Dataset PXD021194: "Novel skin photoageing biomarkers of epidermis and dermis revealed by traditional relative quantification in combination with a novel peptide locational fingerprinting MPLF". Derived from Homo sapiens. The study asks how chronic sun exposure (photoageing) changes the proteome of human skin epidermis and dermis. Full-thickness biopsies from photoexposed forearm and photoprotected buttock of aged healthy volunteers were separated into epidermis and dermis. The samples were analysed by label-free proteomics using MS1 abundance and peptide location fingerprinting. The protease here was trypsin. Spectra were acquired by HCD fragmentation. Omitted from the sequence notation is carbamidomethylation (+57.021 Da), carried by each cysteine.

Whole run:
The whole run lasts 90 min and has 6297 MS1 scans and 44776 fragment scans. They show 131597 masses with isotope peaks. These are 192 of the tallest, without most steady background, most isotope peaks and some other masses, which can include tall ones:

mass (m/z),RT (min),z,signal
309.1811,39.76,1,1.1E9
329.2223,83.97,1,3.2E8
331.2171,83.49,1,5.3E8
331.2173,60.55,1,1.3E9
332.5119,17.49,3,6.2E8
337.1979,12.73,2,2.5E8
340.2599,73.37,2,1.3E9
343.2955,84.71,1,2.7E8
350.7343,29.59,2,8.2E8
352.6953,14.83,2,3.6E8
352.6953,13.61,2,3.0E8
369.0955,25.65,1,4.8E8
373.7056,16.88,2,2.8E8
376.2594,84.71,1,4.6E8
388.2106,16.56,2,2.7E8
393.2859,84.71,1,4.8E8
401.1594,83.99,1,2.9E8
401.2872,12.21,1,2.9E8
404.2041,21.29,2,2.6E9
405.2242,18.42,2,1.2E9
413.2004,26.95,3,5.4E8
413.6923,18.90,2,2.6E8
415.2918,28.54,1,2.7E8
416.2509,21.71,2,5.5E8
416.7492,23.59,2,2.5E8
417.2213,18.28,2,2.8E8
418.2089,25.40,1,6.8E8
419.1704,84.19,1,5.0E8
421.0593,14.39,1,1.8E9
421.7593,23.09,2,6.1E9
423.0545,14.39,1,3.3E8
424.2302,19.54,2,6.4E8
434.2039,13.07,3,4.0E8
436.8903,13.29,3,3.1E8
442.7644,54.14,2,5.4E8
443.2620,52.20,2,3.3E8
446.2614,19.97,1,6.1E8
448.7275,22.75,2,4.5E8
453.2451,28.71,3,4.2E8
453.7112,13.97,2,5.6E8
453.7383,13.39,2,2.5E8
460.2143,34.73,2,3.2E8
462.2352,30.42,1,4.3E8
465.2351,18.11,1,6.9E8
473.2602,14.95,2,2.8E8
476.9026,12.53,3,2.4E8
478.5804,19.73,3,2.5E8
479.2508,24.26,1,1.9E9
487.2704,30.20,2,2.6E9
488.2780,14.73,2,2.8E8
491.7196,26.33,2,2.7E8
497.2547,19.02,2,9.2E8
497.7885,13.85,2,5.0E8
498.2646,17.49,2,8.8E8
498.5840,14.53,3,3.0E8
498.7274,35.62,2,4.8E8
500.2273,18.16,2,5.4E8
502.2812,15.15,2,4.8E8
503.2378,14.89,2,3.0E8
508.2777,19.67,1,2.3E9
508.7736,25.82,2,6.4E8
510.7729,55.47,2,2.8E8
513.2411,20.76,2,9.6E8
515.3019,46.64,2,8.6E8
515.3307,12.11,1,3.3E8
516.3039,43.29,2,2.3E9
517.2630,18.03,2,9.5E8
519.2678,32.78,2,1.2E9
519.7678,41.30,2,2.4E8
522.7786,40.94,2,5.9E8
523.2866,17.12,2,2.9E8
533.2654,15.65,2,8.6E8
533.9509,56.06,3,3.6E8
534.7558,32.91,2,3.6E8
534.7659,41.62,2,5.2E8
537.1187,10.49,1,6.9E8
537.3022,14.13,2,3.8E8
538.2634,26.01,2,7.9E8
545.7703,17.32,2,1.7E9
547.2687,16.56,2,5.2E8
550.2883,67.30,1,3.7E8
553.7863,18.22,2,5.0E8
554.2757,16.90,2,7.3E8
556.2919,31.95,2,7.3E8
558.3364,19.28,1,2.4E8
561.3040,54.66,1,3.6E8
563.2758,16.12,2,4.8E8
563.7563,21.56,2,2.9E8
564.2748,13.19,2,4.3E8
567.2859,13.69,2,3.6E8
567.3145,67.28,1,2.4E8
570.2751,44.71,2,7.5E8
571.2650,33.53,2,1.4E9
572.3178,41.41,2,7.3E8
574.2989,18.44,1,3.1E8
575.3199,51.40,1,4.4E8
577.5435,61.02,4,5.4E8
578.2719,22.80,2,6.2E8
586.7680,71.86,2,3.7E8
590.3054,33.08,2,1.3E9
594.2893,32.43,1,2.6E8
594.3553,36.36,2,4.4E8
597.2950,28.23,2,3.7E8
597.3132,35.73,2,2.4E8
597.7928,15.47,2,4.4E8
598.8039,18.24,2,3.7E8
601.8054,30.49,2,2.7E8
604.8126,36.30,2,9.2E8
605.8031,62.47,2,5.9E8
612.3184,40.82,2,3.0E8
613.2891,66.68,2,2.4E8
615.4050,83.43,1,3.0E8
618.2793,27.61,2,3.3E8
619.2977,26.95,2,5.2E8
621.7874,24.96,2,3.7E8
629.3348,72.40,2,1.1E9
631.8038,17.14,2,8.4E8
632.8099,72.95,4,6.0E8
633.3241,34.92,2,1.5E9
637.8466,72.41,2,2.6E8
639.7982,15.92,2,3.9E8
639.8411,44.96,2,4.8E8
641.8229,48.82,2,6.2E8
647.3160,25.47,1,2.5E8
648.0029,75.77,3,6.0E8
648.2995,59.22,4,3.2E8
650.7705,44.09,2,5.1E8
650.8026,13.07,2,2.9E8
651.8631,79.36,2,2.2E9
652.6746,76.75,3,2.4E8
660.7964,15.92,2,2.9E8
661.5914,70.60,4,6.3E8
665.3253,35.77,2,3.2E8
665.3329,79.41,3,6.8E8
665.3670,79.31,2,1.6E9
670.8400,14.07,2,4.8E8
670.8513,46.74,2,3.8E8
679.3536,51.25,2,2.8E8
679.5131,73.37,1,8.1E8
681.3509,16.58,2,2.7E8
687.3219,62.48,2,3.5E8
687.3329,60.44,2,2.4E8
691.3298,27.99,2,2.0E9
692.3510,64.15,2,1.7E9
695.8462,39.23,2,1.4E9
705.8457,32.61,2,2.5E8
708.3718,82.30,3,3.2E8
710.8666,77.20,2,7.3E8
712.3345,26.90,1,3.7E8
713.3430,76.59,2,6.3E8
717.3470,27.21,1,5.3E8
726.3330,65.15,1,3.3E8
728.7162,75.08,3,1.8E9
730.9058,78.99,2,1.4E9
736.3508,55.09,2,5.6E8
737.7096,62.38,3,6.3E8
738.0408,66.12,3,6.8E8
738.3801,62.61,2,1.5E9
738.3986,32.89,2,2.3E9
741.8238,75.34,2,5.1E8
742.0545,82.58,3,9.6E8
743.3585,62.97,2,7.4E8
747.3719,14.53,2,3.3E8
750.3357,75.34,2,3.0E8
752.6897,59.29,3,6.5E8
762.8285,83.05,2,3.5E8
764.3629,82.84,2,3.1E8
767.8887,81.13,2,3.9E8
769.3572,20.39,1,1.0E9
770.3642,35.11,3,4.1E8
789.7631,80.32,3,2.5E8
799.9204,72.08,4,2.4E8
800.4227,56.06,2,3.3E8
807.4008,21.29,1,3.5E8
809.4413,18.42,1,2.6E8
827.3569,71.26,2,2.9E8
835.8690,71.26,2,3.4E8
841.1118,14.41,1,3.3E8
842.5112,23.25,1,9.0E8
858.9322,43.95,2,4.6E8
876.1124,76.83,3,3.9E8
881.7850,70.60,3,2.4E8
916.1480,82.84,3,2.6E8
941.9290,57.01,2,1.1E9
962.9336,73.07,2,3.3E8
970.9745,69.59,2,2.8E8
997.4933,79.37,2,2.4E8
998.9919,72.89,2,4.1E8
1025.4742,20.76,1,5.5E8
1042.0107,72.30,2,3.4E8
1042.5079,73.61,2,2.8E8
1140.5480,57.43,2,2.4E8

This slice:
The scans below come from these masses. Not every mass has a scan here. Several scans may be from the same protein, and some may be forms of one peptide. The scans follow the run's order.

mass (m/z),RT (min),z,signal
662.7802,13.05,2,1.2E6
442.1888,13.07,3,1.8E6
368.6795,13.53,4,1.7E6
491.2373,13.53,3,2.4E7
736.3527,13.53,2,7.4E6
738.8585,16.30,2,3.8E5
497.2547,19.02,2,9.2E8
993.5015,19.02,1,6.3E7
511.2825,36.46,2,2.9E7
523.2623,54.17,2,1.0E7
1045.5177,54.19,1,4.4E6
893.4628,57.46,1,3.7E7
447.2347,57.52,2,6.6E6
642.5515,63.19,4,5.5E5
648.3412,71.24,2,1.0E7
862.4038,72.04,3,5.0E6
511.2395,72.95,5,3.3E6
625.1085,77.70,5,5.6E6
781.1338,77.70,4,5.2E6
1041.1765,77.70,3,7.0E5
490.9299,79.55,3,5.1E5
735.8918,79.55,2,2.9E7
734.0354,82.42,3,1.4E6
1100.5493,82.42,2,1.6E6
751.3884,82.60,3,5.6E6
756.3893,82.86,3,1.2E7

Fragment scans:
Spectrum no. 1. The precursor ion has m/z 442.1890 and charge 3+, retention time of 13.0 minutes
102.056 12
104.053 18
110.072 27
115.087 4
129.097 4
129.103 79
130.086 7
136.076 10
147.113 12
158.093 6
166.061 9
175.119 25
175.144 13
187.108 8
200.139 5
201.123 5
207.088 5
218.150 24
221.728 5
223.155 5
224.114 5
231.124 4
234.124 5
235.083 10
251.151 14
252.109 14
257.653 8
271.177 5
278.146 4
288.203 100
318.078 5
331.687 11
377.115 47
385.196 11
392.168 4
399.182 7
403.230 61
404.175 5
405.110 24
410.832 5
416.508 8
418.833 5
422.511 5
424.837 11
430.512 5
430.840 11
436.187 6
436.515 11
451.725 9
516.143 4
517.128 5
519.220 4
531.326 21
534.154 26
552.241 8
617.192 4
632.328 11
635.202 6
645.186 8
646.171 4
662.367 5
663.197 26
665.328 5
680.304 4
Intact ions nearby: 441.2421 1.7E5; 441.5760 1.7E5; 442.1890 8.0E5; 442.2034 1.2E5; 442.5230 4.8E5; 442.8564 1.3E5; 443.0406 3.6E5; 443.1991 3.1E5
Candidates:
1) NHEEEMKDLR with an aluminium ion in place of three protons (+23.958 Da); the site is not settled [0.90]
Protein: Keratin, type I cytoskeletal 10 (KRT10, P13645) (or a close relative)
Labelled peaks:
y1	175.119
y2	288.203
y3	403.230
y4	531.326
y5	662.367
y5++	331.687
y9+++	404.175
b2	252.109
b3	405.110
b4	534.154
b5	663.197
y1-NH3	158.093
y2-NH3	271.177
y4-NH3++	257.653
y7-H2O++	451.725
b2-NH3	235.083
b4-H2O	516.143
b4-NH3	517.128
b5-H2O	645.186
b5-NH3	646.171
a2	224.114
a3	377.115
a5	635.202
p-H2O+++	436.187
p-NH3+++	436.515
imm. E	102.056
imm. M	104.053
imm. H	110.072

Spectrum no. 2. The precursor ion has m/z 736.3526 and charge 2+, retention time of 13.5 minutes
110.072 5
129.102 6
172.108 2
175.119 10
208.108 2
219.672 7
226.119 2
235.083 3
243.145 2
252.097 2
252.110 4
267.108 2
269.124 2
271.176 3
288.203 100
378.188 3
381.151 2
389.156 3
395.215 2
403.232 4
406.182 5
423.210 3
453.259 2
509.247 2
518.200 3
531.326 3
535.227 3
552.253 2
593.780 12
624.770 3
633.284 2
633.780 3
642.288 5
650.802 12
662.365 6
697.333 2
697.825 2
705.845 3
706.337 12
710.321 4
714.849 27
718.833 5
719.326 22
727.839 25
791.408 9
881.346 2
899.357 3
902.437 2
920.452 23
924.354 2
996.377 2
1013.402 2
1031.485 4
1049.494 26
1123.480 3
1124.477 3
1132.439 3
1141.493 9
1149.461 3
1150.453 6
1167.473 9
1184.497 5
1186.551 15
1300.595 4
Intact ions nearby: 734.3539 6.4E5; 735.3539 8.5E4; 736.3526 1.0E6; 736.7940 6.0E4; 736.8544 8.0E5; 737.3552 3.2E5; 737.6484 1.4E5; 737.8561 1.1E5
Against scan 1, this peptide measures about 147.15 Da heavier. The peaks in common include that scan's y1, y2, y3, y4 and y5. Moved by the same mass: that scan's b3 to 552.253 (b4 here).
Candidates:
1) (carb)-KNHEEEMKDLR [0.90]
Protein: Keratin, type I cytoskeletal 10 (KRT10, P13645) (or a close relative)
Labelled peaks:
y1	175.119
y2	288.203
y3	403.232
y4	531.326
y5	662.365
y6	791.408
y7	920.452
y8	1049.494
y9	1186.551
y9++	593.780
y10	1300.595
y10++	650.802
b1	172.108
b3	423.210
b4	552.253
b9	1184.497
y2-NH3	271.176
y7-H2O	902.437
y8-H2O	1031.485
y10-NH3++	642.288
b2-NH3	269.124
b3-NH3	406.182
b4-NH3	535.227
b7-NH3	924.354
b9-NH3	1167.473
a3	395.215
p-NH3++	727.839
internal-NH	252.110
internal-HE	267.108
internal-NHE	381.151
imm. H	110.072

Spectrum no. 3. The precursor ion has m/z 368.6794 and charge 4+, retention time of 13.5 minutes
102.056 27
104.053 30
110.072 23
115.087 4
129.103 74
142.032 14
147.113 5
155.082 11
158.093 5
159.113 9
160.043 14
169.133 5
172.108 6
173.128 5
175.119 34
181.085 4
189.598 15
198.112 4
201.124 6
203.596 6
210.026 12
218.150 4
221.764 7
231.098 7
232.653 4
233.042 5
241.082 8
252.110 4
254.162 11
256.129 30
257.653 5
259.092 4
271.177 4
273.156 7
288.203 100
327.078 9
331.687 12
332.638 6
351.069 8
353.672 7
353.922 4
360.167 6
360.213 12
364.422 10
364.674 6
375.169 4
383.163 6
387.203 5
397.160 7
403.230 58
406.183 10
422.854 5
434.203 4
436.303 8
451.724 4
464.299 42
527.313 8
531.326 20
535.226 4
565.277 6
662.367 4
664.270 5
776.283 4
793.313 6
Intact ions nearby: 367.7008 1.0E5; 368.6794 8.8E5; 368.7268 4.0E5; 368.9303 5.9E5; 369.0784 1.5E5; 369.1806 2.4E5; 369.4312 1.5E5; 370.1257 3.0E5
The same neutral mass as scan 2, in a different charge state and at about the same time. The peaks in common include that scan's b1, y1, y2, y3, y4 and y5.
Candidates:
1) (carb)-KNHEEEMKDLR [0.80]
2) something else [0.20]
Protein: Keratin, type I cytoskeletal 10 (KRT10, P13645) (or a close relative), if the peptide is right
Labelled peaks:
y1	175.119
y2	288.203
y3	403.230
y4	531.326
y5	662.367
y5++	331.687
y10+++	434.203
b1	172.108
y1-NH3	158.093
y2-NH3	271.177
y4-NH3++	257.653
y6-H2O++	387.203
y7-H2O++	451.724
b3-NH3	406.183
b3-NH3++	203.596
b4-NH3	535.226
b5-NH3	664.270
b5-NH3++	332.638
b6-NH3	793.313
b6-NH3++	397.160
p-NH3++++	364.422
internal-EE-CO	231.098
internal-EE-H2O	241.082
internal-NH	252.110
internal-EE	259.092
internal-MKD	375.169
imm. E	102.056
imm. M	104.053
imm. H	110.072
p-NH3++++ iso1	364.674

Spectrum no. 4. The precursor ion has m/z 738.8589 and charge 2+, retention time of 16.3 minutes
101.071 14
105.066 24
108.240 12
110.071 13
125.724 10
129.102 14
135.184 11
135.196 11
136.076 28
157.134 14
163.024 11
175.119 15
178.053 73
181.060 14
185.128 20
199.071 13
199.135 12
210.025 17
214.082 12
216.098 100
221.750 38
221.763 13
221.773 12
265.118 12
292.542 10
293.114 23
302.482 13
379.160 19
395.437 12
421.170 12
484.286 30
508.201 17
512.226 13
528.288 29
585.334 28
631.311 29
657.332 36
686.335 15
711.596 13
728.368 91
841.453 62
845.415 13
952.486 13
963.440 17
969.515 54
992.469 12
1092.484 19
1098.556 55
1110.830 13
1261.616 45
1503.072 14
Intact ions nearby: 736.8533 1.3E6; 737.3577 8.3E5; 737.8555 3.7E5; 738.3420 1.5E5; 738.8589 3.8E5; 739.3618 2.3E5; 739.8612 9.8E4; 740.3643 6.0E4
Candidates:
1) SQYEQLAEQN(-nh3)RK [0.60]
2) SQYEQLAEQ(-nh3)NRK [0.15]
3) something else [0.25]
Same sequence; the site is what is uncertain.
Protein: Keratin, type I cytoskeletal 10 (KRT10, P13645) (or a close relative), if the peptide is right
Labelled peaks for the leading candidate:
y4	528.288
y5	657.332
y6	728.368
y7	841.453
y8	969.515
y9	1098.556
y10	1261.616
y10++	631.311
b2	216.098
b3	379.160
b4	508.201
y1-H2O	129.102
y8-NH3	952.486
y11-H2O++	686.335
b2-NH3	199.071
internal-LA-CO	157.134
internal-LA	185.128
internal-YE-CO	265.118
internal-YE	293.114
internal-QYE	421.170
imm. Q	101.071
imm. Y	136.076

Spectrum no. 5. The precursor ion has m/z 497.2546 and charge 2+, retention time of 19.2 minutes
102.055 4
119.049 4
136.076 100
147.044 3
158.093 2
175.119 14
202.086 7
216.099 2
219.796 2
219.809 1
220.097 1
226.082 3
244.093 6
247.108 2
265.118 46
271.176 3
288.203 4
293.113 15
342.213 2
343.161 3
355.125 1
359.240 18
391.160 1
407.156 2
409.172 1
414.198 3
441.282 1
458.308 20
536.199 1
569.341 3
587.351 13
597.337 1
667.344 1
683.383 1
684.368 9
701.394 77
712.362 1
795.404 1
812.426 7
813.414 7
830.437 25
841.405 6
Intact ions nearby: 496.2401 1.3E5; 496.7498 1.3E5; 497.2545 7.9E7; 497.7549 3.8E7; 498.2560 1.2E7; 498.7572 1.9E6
Candidates:
1) YENEVALR [0.99]
Protein: Keratin, type I cytoskeletal 10 (KRT10, P13645) (or a close relative)
Labelled peaks:
y1	175.119
y2	288.203
y3	359.240
y4	458.308
y5	587.351
y6	701.394
y7	830.437
b2	293.113
b3	407.156
b4	536.199
y1-NH3	158.093
y2-NH3	271.176
y3-NH3	342.213
y4-NH3	441.282
y5-H2O	569.341
y6-H2O	683.383
y6-NH3	684.368
y7-H2O	812.426
y7-NH3	813.414
a2	265.118
internal-EN-CO	216.099
internal-EN-H2O	226.082
internal-EN	244.093
internal-NEV	343.161
internal-NEVA	414.198
imm. E	102.055
imm. Y	136.076

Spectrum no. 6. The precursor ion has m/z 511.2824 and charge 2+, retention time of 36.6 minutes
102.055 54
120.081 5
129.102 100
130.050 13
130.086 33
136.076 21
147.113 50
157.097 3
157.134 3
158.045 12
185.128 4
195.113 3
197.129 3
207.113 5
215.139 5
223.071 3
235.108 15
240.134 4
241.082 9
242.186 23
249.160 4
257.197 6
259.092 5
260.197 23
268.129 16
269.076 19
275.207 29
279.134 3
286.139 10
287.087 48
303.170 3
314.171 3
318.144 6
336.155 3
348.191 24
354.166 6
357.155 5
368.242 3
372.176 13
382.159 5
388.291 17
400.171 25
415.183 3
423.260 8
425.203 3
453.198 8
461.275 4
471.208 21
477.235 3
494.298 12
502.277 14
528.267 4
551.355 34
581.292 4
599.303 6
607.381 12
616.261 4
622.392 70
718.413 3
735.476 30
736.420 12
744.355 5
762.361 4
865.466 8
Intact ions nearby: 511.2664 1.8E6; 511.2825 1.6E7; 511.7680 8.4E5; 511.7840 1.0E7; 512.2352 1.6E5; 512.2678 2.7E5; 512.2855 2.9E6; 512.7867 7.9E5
Candidates:
1) (fo)-EELAYLKK [0.80]
2) something else [0.20]
Protein: Keratin, type I cytoskeletal 10 (KRT10, P13645) (or a close relative), if the peptide is right
Labelled peaks:
y1	147.113
y2	275.207
y3	388.291
y4	551.355
y5	622.392
y6	735.476
y6++	368.242
b1	158.045
b2	287.087
b3	400.171
b4	471.208
y1-H2O	129.102
y1-NH3	130.086
y2-H2O	257.197
b2-H2O	269.076
b3-H2O	382.159
b4-H2O	453.198
b5-H2O	616.261
a1	130.050
a2	259.092
a3	372.176
p-H2O++	502.277
internal-LA-CO	157.134
internal-LA	185.128
internal-AY-CO	207.113
internal-AY	235.108
internal-LK	242.186
internal-ELA	314.171
internal-LAY	348.191
internal-LAYL	461.275
internal-ELAY	477.235
imm. E	102.055
imm. Y	136.076

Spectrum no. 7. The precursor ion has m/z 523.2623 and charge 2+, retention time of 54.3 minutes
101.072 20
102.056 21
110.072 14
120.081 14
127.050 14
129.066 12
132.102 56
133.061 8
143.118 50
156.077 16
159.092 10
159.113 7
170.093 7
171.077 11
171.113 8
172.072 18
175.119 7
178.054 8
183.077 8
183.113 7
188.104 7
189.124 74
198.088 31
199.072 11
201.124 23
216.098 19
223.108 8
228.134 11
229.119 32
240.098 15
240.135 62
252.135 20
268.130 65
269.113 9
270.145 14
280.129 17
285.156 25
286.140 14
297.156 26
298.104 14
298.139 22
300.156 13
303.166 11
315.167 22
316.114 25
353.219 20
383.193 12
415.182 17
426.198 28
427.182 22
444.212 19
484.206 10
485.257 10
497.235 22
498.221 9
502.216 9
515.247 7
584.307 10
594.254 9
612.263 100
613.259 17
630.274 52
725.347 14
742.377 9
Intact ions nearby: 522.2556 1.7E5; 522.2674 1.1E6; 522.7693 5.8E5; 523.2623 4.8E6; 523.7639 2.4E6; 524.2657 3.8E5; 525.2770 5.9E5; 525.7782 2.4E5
Candidates:
1) QSVEADINGL [0.99]
Protein: Keratin, type I cytoskeletal 10 (KRT10, P13645) (or a close relative)
Labelled peaks:
y1	132.102
y2	189.124
y3	303.166
b2	216.098
b3	315.167
b4	444.212
b5	515.247
b6	630.274
y2-H2O	171.113
y3-H2O	285.156
y3-NH3	286.140
y6-H2O	584.307
b2-H2O	198.088
b2-NH3	199.072
b3-H2O	297.156
b3-NH3	298.139
b4-H2O	426.198
b4-NH3	427.182
b5-H2O	497.235
b5-NH3	498.221
b6-H2O	612.263
b7-H2O	725.347
a1	101.072
a2	188.104
internal-NG	172.072
internal-VE-CO	201.124
internal-IN	228.134
internal-VE	229.119
internal-EAD-H2O	298.104
internal-VEA	300.156
internal-EAD	316.114
internal-VEAD	415.182
imm. E	102.056

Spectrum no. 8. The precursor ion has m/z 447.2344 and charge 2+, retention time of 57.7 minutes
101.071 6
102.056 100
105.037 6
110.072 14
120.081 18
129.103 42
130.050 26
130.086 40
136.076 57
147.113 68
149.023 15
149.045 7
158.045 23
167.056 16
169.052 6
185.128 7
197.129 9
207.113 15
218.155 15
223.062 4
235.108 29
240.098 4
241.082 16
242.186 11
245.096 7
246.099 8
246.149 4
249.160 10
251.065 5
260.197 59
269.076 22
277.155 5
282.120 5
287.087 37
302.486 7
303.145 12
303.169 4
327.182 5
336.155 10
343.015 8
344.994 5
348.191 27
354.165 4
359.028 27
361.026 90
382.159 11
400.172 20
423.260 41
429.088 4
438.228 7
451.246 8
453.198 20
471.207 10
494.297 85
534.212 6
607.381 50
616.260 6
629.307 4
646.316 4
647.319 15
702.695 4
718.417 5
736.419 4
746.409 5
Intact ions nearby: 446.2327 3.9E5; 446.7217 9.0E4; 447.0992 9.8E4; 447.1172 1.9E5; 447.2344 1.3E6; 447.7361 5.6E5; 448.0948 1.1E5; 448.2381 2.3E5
Candidates:
1) (fo)-EELAYLK [0.85]
2) something else [0.15]
Protein: Keratin, type I cytoskeletal 10 (KRT10, P13645) (or a close relative)
Labelled peaks:
y1	147.113
y2	260.197
y3	423.260
y4	494.297
y5	607.381
y6	736.419
b1	158.045
b2	287.087
b3	400.172
b4	471.207
y1-H2O	129.103
y1-NH3	130.086
y2-H2O	242.186
y6-H2O	718.417
b2-H2O	269.076
b3-H2O	382.159
b4-H2O	453.198
b5-H2O	616.260
a1	130.050
p-H2O++	438.228
internal-LA	185.128
internal-AY-CO	207.113
internal-AY	235.108
internal-YL-CO	249.160
internal-YL	277.155
internal-LAY	348.191
imm. E	102.056
imm. Y	136.076

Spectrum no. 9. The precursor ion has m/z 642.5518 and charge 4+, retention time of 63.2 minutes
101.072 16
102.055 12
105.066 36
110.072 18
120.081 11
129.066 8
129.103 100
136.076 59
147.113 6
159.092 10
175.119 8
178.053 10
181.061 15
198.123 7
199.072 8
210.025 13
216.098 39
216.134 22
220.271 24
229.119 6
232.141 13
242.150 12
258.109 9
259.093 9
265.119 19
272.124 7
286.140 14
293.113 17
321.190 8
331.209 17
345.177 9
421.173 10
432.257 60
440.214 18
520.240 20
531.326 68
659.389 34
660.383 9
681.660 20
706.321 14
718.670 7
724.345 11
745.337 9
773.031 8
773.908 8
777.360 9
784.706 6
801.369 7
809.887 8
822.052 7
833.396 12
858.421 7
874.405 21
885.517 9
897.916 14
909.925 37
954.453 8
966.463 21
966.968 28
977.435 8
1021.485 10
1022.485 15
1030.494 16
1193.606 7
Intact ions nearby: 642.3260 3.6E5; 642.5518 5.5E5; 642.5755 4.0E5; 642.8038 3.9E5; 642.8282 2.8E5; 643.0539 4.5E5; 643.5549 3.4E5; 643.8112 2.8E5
Candidates:
1) SQYEQLAEQNRKDAEAWFN(-nh3)EK [0.70]
2) something else [0.30]
Protein: Keratin, type I cytoskeletal 10 (KRT10, P13645) (or a close relative), if the peptide is right
Labelled peaks:
y1	147.113
y4	520.240
y5	706.321
y6	777.360
y8	977.435
y13++	809.887
y14++	874.405
y15++	909.925
y16++	966.463
y17++	1030.494
y19+++	784.706
b2	216.098
y1-H2O	129.103
y13-NH3++	801.369
y17-H2O++	1021.485
b2-NH3	199.072
internal-AEA	272.124
internal-QYE	421.173
imm. Q	101.072
imm. E	102.055
imm. F	120.081
imm. Y	136.076
imm. W	159.092
y16++ iso1	966.968

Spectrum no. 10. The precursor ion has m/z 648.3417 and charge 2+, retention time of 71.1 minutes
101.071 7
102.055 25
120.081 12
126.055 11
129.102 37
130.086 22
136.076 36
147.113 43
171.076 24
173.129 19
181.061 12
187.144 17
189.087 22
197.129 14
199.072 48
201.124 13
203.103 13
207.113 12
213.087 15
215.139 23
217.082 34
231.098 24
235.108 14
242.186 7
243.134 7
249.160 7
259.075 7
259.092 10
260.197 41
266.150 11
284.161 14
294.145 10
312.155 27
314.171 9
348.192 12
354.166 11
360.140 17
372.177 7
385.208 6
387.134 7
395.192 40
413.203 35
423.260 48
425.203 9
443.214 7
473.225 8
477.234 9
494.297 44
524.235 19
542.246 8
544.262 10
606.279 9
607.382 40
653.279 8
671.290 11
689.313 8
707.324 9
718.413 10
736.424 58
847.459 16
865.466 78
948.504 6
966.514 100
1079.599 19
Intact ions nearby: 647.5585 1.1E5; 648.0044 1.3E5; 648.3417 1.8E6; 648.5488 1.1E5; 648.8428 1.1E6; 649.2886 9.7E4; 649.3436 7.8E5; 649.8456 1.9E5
Compared with scan 8, this peptide measures about 402.21 Da heavier. Shared peaks include that scan's y1, y2, y3, y4, y5 and y6.
Candidates:
1) ESLTEELAYLK [0.99]
Protein: Keratin, type I cytoskeletal 10 (KRT10, P13645) (or a close relative)
Labelled peaks:
y1	147.113
y2	260.197
y3	423.260
y4	494.297
y5	607.382
y6	736.424
y7	865.466
y8	966.514
y9	1079.599
b2	217.082
y1-H2O	129.102
y1-NH3	130.086
y2-H2O	242.186
y6-H2O	718.413
y7-H2O	847.459
y8-H2O	948.504
b2-H2O	199.072
b3-H2O	312.155
b4-H2O	413.203
b5-H2O	542.246
b6-H2O	671.290
a1	102.055
a2	189.087
internal-SL-CO	173.129
internal-LT-CO	187.144
internal-LT-H2O	197.129
internal-SL	201.124
internal-TE-CO	203.103
internal-AY-CO	207.113
internal-TE-H2O	213.087
internal-LT	215.139
internal-TE	231.098
internal-AY	235.108
internal-EL	243.134
internal-EE	259.092
internal-ELA	314.171
internal-LAY	348.192
internal-EEL-H2O	354.166
internal-TEE	360.140
internal-EEL	372.177
internal-EELA	443.214
internal-LTEE	473.225
internal-ELAY	477.234
imm. Y	136.076

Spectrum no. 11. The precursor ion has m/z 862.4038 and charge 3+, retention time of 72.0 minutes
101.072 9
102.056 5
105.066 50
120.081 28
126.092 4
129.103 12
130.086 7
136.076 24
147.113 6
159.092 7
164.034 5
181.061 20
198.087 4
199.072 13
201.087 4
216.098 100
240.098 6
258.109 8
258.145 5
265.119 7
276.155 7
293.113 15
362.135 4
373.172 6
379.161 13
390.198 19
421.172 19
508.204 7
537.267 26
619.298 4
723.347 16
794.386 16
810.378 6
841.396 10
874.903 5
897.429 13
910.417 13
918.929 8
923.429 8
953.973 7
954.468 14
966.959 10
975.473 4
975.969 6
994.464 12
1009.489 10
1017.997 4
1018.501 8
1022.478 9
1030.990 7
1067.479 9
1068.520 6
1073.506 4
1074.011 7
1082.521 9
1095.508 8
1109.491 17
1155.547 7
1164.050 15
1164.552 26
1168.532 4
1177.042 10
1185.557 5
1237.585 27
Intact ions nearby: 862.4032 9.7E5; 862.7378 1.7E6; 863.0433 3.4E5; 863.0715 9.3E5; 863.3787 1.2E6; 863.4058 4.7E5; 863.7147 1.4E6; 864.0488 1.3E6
Candidates:
1) SQYEQLAEQNR(cit)KDAEAWFNEK [0.65]
2) SQYEQLAEQN(deam)RKDAEAWFNEK [0.20]
3) SQYEQLAEQ(deam)NRKDAEAWFNEK [0.10]
Same sequence; the site is what is uncertain.
Protein: Keratin, type I cytoskeletal 10 (KRT10, P13645) (or a close relative)
Labelled peaks for the leading candidate:
y1	147.113
y2	276.155
y3	390.198
y4	537.267
y5	723.347
y6	794.386
y7	923.429
y8	994.464
y9	1109.491
y10	1237.585
y10++	619.298
y15++	918.929
y16++	975.473
y19++	1185.557
b2	216.098
b3	379.161
b4	508.204
y1-H2O	129.103
y1-NH3	130.086
y2-H2O	258.145
y3-NH3	373.172
y13-NH3++	810.378
y14-NH3++	874.903
y15-NH3++	910.417
y16-NH3++	966.959
y17-NH3++	1030.990
y18-NH3++	1095.508
y19-NH3++	1177.042
b2-H2O	198.087
b2-NH3	199.072
b3-NH3	362.135
internal-AE	201.087
internal-EQ-H2O	240.098
internal-EQ	258.109
internal-YE-CO	265.119
internal-YE	293.113
internal-QYE	421.172
imm. Q	101.072
imm. E	102.056
imm. F	120.081
imm. Y	136.076
imm. W	159.092
y16++ iso1	975.969

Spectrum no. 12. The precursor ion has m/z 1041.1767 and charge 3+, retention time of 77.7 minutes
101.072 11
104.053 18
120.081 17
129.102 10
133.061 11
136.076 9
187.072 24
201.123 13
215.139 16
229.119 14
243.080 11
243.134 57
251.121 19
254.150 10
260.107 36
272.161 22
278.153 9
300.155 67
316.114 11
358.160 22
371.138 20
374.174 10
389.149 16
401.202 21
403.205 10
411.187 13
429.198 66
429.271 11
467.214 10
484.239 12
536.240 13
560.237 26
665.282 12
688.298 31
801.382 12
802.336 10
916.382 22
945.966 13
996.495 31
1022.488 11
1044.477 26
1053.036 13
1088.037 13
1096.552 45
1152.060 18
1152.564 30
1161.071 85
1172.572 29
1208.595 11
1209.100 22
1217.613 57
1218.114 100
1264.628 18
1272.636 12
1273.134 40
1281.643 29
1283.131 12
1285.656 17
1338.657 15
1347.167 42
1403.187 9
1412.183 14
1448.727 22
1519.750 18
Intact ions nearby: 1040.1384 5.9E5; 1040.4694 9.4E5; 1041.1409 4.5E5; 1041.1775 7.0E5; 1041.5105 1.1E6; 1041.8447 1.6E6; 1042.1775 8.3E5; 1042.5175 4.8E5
Candidates:
1) ADLEMQIESLTEELAYLKKNHEEEMK [0.99]
Protein: Keratin, type I cytoskeletal 10 (KRT10, P13645) (or a close relative)
Labelled peaks:
y2	278.153
y4	536.240
y5	665.282
y6	802.336
y7	916.382
y8	1044.477
y9	1172.572
y10	1285.656
y11	1448.727
y12	1519.750
y15++	945.966
y16++	996.495
y17++	1053.036
y18++	1096.552
y19++	1161.071
y20++	1217.613
y21++	1281.643
y22++	1347.167
b2	187.072
b3	300.155
b4	429.198
b5	560.237
b6	688.298
b7	801.382
y1-H2O	129.102
y4-NH3++	260.107
y18-NH3++	1088.037
y19-NH3++	1152.564
y20-NH3++	1209.100
y21-H2O++	1272.636
y21-NH3++	1273.134
y22-NH3++	1338.657
b4-H2O	411.187
a3	272.161
a4	401.202
internal-SL	201.123
internal-LT	215.139
internal-DL	229.119
internal-LE	243.134
internal-DLE	358.160
internal-EMQ-H2O	371.138
internal-LEM	374.174
internal-EMQ	389.149
imm. Q	101.072
imm. M	104.053
imm. Y	136.076
y20++ iso1	1218.114

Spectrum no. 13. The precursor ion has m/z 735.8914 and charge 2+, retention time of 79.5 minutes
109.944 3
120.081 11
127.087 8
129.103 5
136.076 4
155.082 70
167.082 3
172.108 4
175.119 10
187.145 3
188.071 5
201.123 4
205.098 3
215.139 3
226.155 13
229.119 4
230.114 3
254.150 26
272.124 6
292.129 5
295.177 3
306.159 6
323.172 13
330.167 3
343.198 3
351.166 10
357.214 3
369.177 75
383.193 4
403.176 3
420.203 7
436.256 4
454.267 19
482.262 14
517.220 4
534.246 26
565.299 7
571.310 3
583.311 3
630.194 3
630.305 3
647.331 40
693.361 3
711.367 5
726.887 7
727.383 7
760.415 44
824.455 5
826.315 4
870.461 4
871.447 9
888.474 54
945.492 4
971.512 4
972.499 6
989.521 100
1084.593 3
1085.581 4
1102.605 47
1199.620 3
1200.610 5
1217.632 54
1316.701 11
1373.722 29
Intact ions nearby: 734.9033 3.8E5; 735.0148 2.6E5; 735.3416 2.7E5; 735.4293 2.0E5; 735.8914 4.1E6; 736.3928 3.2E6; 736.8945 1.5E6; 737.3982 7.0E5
Candidates:
1) PGVDLTQLLNNMR [0.99]
Protein: Keratin, type I cytoskeletal 10 (KRT10, P13645) (or a close relative)
Labelled peaks:
y1	175.119
y2	306.159
y3	420.203
y4	534.246
y5	647.331
y6	760.415
y7	888.474
y8	989.521
y9	1102.605
y10	1217.632
y11	1316.701
y12	1373.722
b2	155.082
b3	254.150
b4	369.177
b5	482.262
b6	583.311
b7	711.367
b8	824.455
y3-NH3	403.176
y4-NH3	517.220
y5-NH3	630.305
y7-NH3	871.447
y8-H2O	971.512
y8-NH3	972.499
y9-H2O	1084.593
y9-NH3	1085.581
y10-H2O	1199.620
y10-NH3	1200.610
b4-H2O	351.166
b6-H2O	565.299
b7-H2O	693.361
a2	127.087
a3	226.155
a5	454.267
p-H2O++	726.887
p-NH3++	727.383
internal-LT-CO	187.145
internal-DL-CO	201.123
internal-LT	215.139
internal-DL	229.119
internal-TQ	230.114
internal-GVD	272.124
internal-DLT	330.167
internal-LTQ	343.198

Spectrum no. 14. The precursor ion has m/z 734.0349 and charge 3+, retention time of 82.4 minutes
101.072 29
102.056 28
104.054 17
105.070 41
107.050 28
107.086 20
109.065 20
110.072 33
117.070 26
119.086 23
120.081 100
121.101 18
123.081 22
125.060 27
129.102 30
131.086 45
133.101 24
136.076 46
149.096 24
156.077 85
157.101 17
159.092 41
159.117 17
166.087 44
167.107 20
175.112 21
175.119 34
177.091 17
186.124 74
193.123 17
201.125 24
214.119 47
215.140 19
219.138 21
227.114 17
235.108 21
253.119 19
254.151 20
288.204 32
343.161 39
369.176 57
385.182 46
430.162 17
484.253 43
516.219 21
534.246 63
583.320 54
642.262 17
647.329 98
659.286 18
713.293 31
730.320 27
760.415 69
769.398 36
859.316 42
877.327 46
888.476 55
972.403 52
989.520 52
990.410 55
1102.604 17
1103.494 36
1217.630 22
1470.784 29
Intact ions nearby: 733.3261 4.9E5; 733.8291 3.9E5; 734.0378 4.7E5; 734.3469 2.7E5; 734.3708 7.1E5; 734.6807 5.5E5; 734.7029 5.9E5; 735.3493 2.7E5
Relative to scan 13, the neutral mass is about 729.31 Da heavier. The peaks in common include scan 13's y1, y4, y5, y6, y7, y8, y9 and y10.
Candidates:
1) NVEMNAAPGVDLTQLLNNMR [0.99]
Protein: Keratin, type I cytoskeletal 10 (KRT10, P13645) (or a close relative)
Labelled peaks:
y1	175.119
y4	534.246
y5	647.329
y6	760.415
y7	888.476
y8	989.520
y9	1102.604
y10	1217.630
y13	1470.784
b2	214.119
b3	343.161
b6	659.286
b7	730.320
b6-NH3	642.262
b7-NH3	713.293
a2	186.124
internal-PGV	254.151
internal-PGVD	369.176
imm. Q	101.072
imm. E	102.056
imm. M	104.054

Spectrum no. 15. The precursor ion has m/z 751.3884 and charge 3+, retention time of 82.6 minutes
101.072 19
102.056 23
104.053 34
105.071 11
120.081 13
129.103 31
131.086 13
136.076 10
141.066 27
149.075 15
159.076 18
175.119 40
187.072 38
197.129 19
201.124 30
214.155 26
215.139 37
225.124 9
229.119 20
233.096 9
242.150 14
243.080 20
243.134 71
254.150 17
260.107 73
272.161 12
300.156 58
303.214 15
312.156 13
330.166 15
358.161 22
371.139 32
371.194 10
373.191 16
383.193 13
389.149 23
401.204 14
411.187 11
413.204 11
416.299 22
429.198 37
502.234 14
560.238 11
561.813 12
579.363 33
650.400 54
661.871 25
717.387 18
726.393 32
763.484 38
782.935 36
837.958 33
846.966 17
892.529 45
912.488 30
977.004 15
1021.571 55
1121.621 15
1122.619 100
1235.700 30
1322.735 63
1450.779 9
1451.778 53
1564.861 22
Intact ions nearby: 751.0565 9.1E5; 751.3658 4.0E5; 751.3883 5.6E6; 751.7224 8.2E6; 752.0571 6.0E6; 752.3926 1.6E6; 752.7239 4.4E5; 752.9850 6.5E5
Candidates: unassigned

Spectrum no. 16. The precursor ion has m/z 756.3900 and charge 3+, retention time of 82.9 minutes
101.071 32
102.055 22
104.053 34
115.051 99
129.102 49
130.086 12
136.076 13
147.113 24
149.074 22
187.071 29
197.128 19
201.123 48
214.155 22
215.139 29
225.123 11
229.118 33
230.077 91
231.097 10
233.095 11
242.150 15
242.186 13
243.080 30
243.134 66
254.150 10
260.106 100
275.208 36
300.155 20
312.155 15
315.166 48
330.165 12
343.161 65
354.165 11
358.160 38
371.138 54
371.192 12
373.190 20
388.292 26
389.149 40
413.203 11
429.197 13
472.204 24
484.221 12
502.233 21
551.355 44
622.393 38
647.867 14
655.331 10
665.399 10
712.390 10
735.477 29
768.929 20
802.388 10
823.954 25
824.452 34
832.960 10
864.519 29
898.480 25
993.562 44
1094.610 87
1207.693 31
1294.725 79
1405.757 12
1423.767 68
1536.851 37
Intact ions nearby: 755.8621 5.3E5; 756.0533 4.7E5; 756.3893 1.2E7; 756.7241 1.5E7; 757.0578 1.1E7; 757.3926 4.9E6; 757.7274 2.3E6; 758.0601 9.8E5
Candidates:
1) (carb)-ADLEMQIESLTEELAYLKK [0.80]
2) something else [0.20]
Protein: Keratin, type I cytoskeletal 10 (KRT10, P13645) (or a close relative), if the peptide is right
Labelled peaks:
y1	147.113
y2	275.208
y3	388.292
y4	551.355
y5	622.393
y6	735.477
y7	864.519
y8	993.562
y9	1094.610
y10	1207.693
y11	1294.725
y11++	647.867
y12	1423.767
y12++	712.390
y13	1536.851
y13++	768.929
y14++	832.960
y15++	898.480
b1	115.051
b2	230.077
b3	343.161
b4	472.204
y1-H2O	129.102
y1-NH3	130.086
y12-H2O	1405.757
y14-H2O++	823.954
y14-NH3++	824.452
a3	315.166
internal-LT-H2O	197.128
internal-SL	201.123
internal-QI-CO	214.155
internal-LT	215.139
internal-LE-H2O	225.123
internal-DL	229.118
internal-TE	231.097
internal-QI	242.150
internal-LK	242.186
internal-LE	243.134
internal-MQ	260.106
internal-IES-H2O	312.155
internal-IES	330.165
internal-DLE	358.160
internal-EMQ-H2O	371.138
internal-QIE	371.192
internal-MQI	373.190
internal-EMQ	389.149
internal-LEMQ	502.233
imm. Q	101.071
imm. E	102.055
imm. M	104.053
imm. Y	136.076

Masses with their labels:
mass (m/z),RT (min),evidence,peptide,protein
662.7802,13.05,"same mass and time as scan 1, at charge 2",NHEEEMKDLR + an aluminium ion in place of three protons (+23.958 Da) (site open),KRT10 (or a close relative)
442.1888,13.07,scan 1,"NHEEEMKDLR, carrying an aluminium ion in place of three protons (+23.958 Da) at an undetermined site",KRT10 (or a close relative)
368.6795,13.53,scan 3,(carb)-KNHEEEMKDLR (uncertain),"KRT10 (or a close relative), if the peptide is right"
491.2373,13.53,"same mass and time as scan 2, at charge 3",(carb)-KNHEEEMKDLR,KRT10 (or a close relative)
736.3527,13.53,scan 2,(carb)-KNHEEEMKDLR,KRT10 (or a close relative)
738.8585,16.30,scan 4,SQYEQLAEQN(-nh3)RK (uncertain),"KRT10 (or a close relative), if the peptide is right"
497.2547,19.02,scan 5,YENEVALR,KRT10 (or a close relative)
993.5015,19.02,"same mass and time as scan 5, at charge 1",YENEVALR,KRT10 (or a close relative)
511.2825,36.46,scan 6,(fo)-EELAYLKK (uncertain),"KRT10 (or a close relative), if the peptide is right"
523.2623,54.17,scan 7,QSVEADINGL,KRT10 (or a close relative)
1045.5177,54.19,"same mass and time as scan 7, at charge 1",QSVEADINGL,KRT10 (or a close relative)
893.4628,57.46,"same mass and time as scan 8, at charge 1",(fo)-EELAYLK,KRT10 (or a close relative)
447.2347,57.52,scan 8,(fo)-EELAYLK,KRT10 (or a close relative)
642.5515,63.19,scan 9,SQYEQLAEQNRKDAEAWFN(-nh3)EK (uncertain),"KRT10 (or a close relative), if the peptide is right"
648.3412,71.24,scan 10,ESLTEELAYLK,KRT10 (or a close relative)
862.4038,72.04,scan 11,SQYEQLAEQNR(cit)KDAEAWFNEK (site uncertain),KRT10 (or a close relative)
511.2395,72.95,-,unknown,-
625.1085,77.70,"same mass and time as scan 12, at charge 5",ADLEMQIESLTEELAYLKKNHEEEMK,KRT10 (or a close relative)
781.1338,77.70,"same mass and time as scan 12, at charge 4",ADLEMQIESLTEELAYLKKNHEEEMK,KRT10 (or a close relative)
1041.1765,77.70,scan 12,ADLEMQIESLTEELAYLKKNHEEEMK,KRT10 (or a close relative)
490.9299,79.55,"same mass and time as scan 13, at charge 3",PGVDLTQLLNNMR,KRT10 (or a close relative)
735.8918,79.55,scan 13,PGVDLTQLLNNMR,KRT10 (or a close relative)
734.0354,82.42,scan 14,NVEMNAAPGVDLTQLLNNMR,KRT10 (or a close relative)
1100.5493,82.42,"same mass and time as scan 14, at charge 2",NVEMNAAPGVDLTQLLNNMR,KRT10 (or a close relative)
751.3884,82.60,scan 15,unknown,-
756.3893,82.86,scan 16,(carb)-ADLEMQIESLTEELAYLKK (uncertain),"KRT10 (or a close relative), if the peptide is right"

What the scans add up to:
- Scans 1, 2, 5, 7, 8, 10, 11, 12, 13 and 14: 10 peptides of Keratin, type I cytoskeletal 10 (KRT10, P13645). These scans cover residues 238-255, 267-295 and 303-343 of its 584 residues. 2 of the peptides could also come from a close relative. Scans 3, 4, 6, 9 and 16 may belong here too.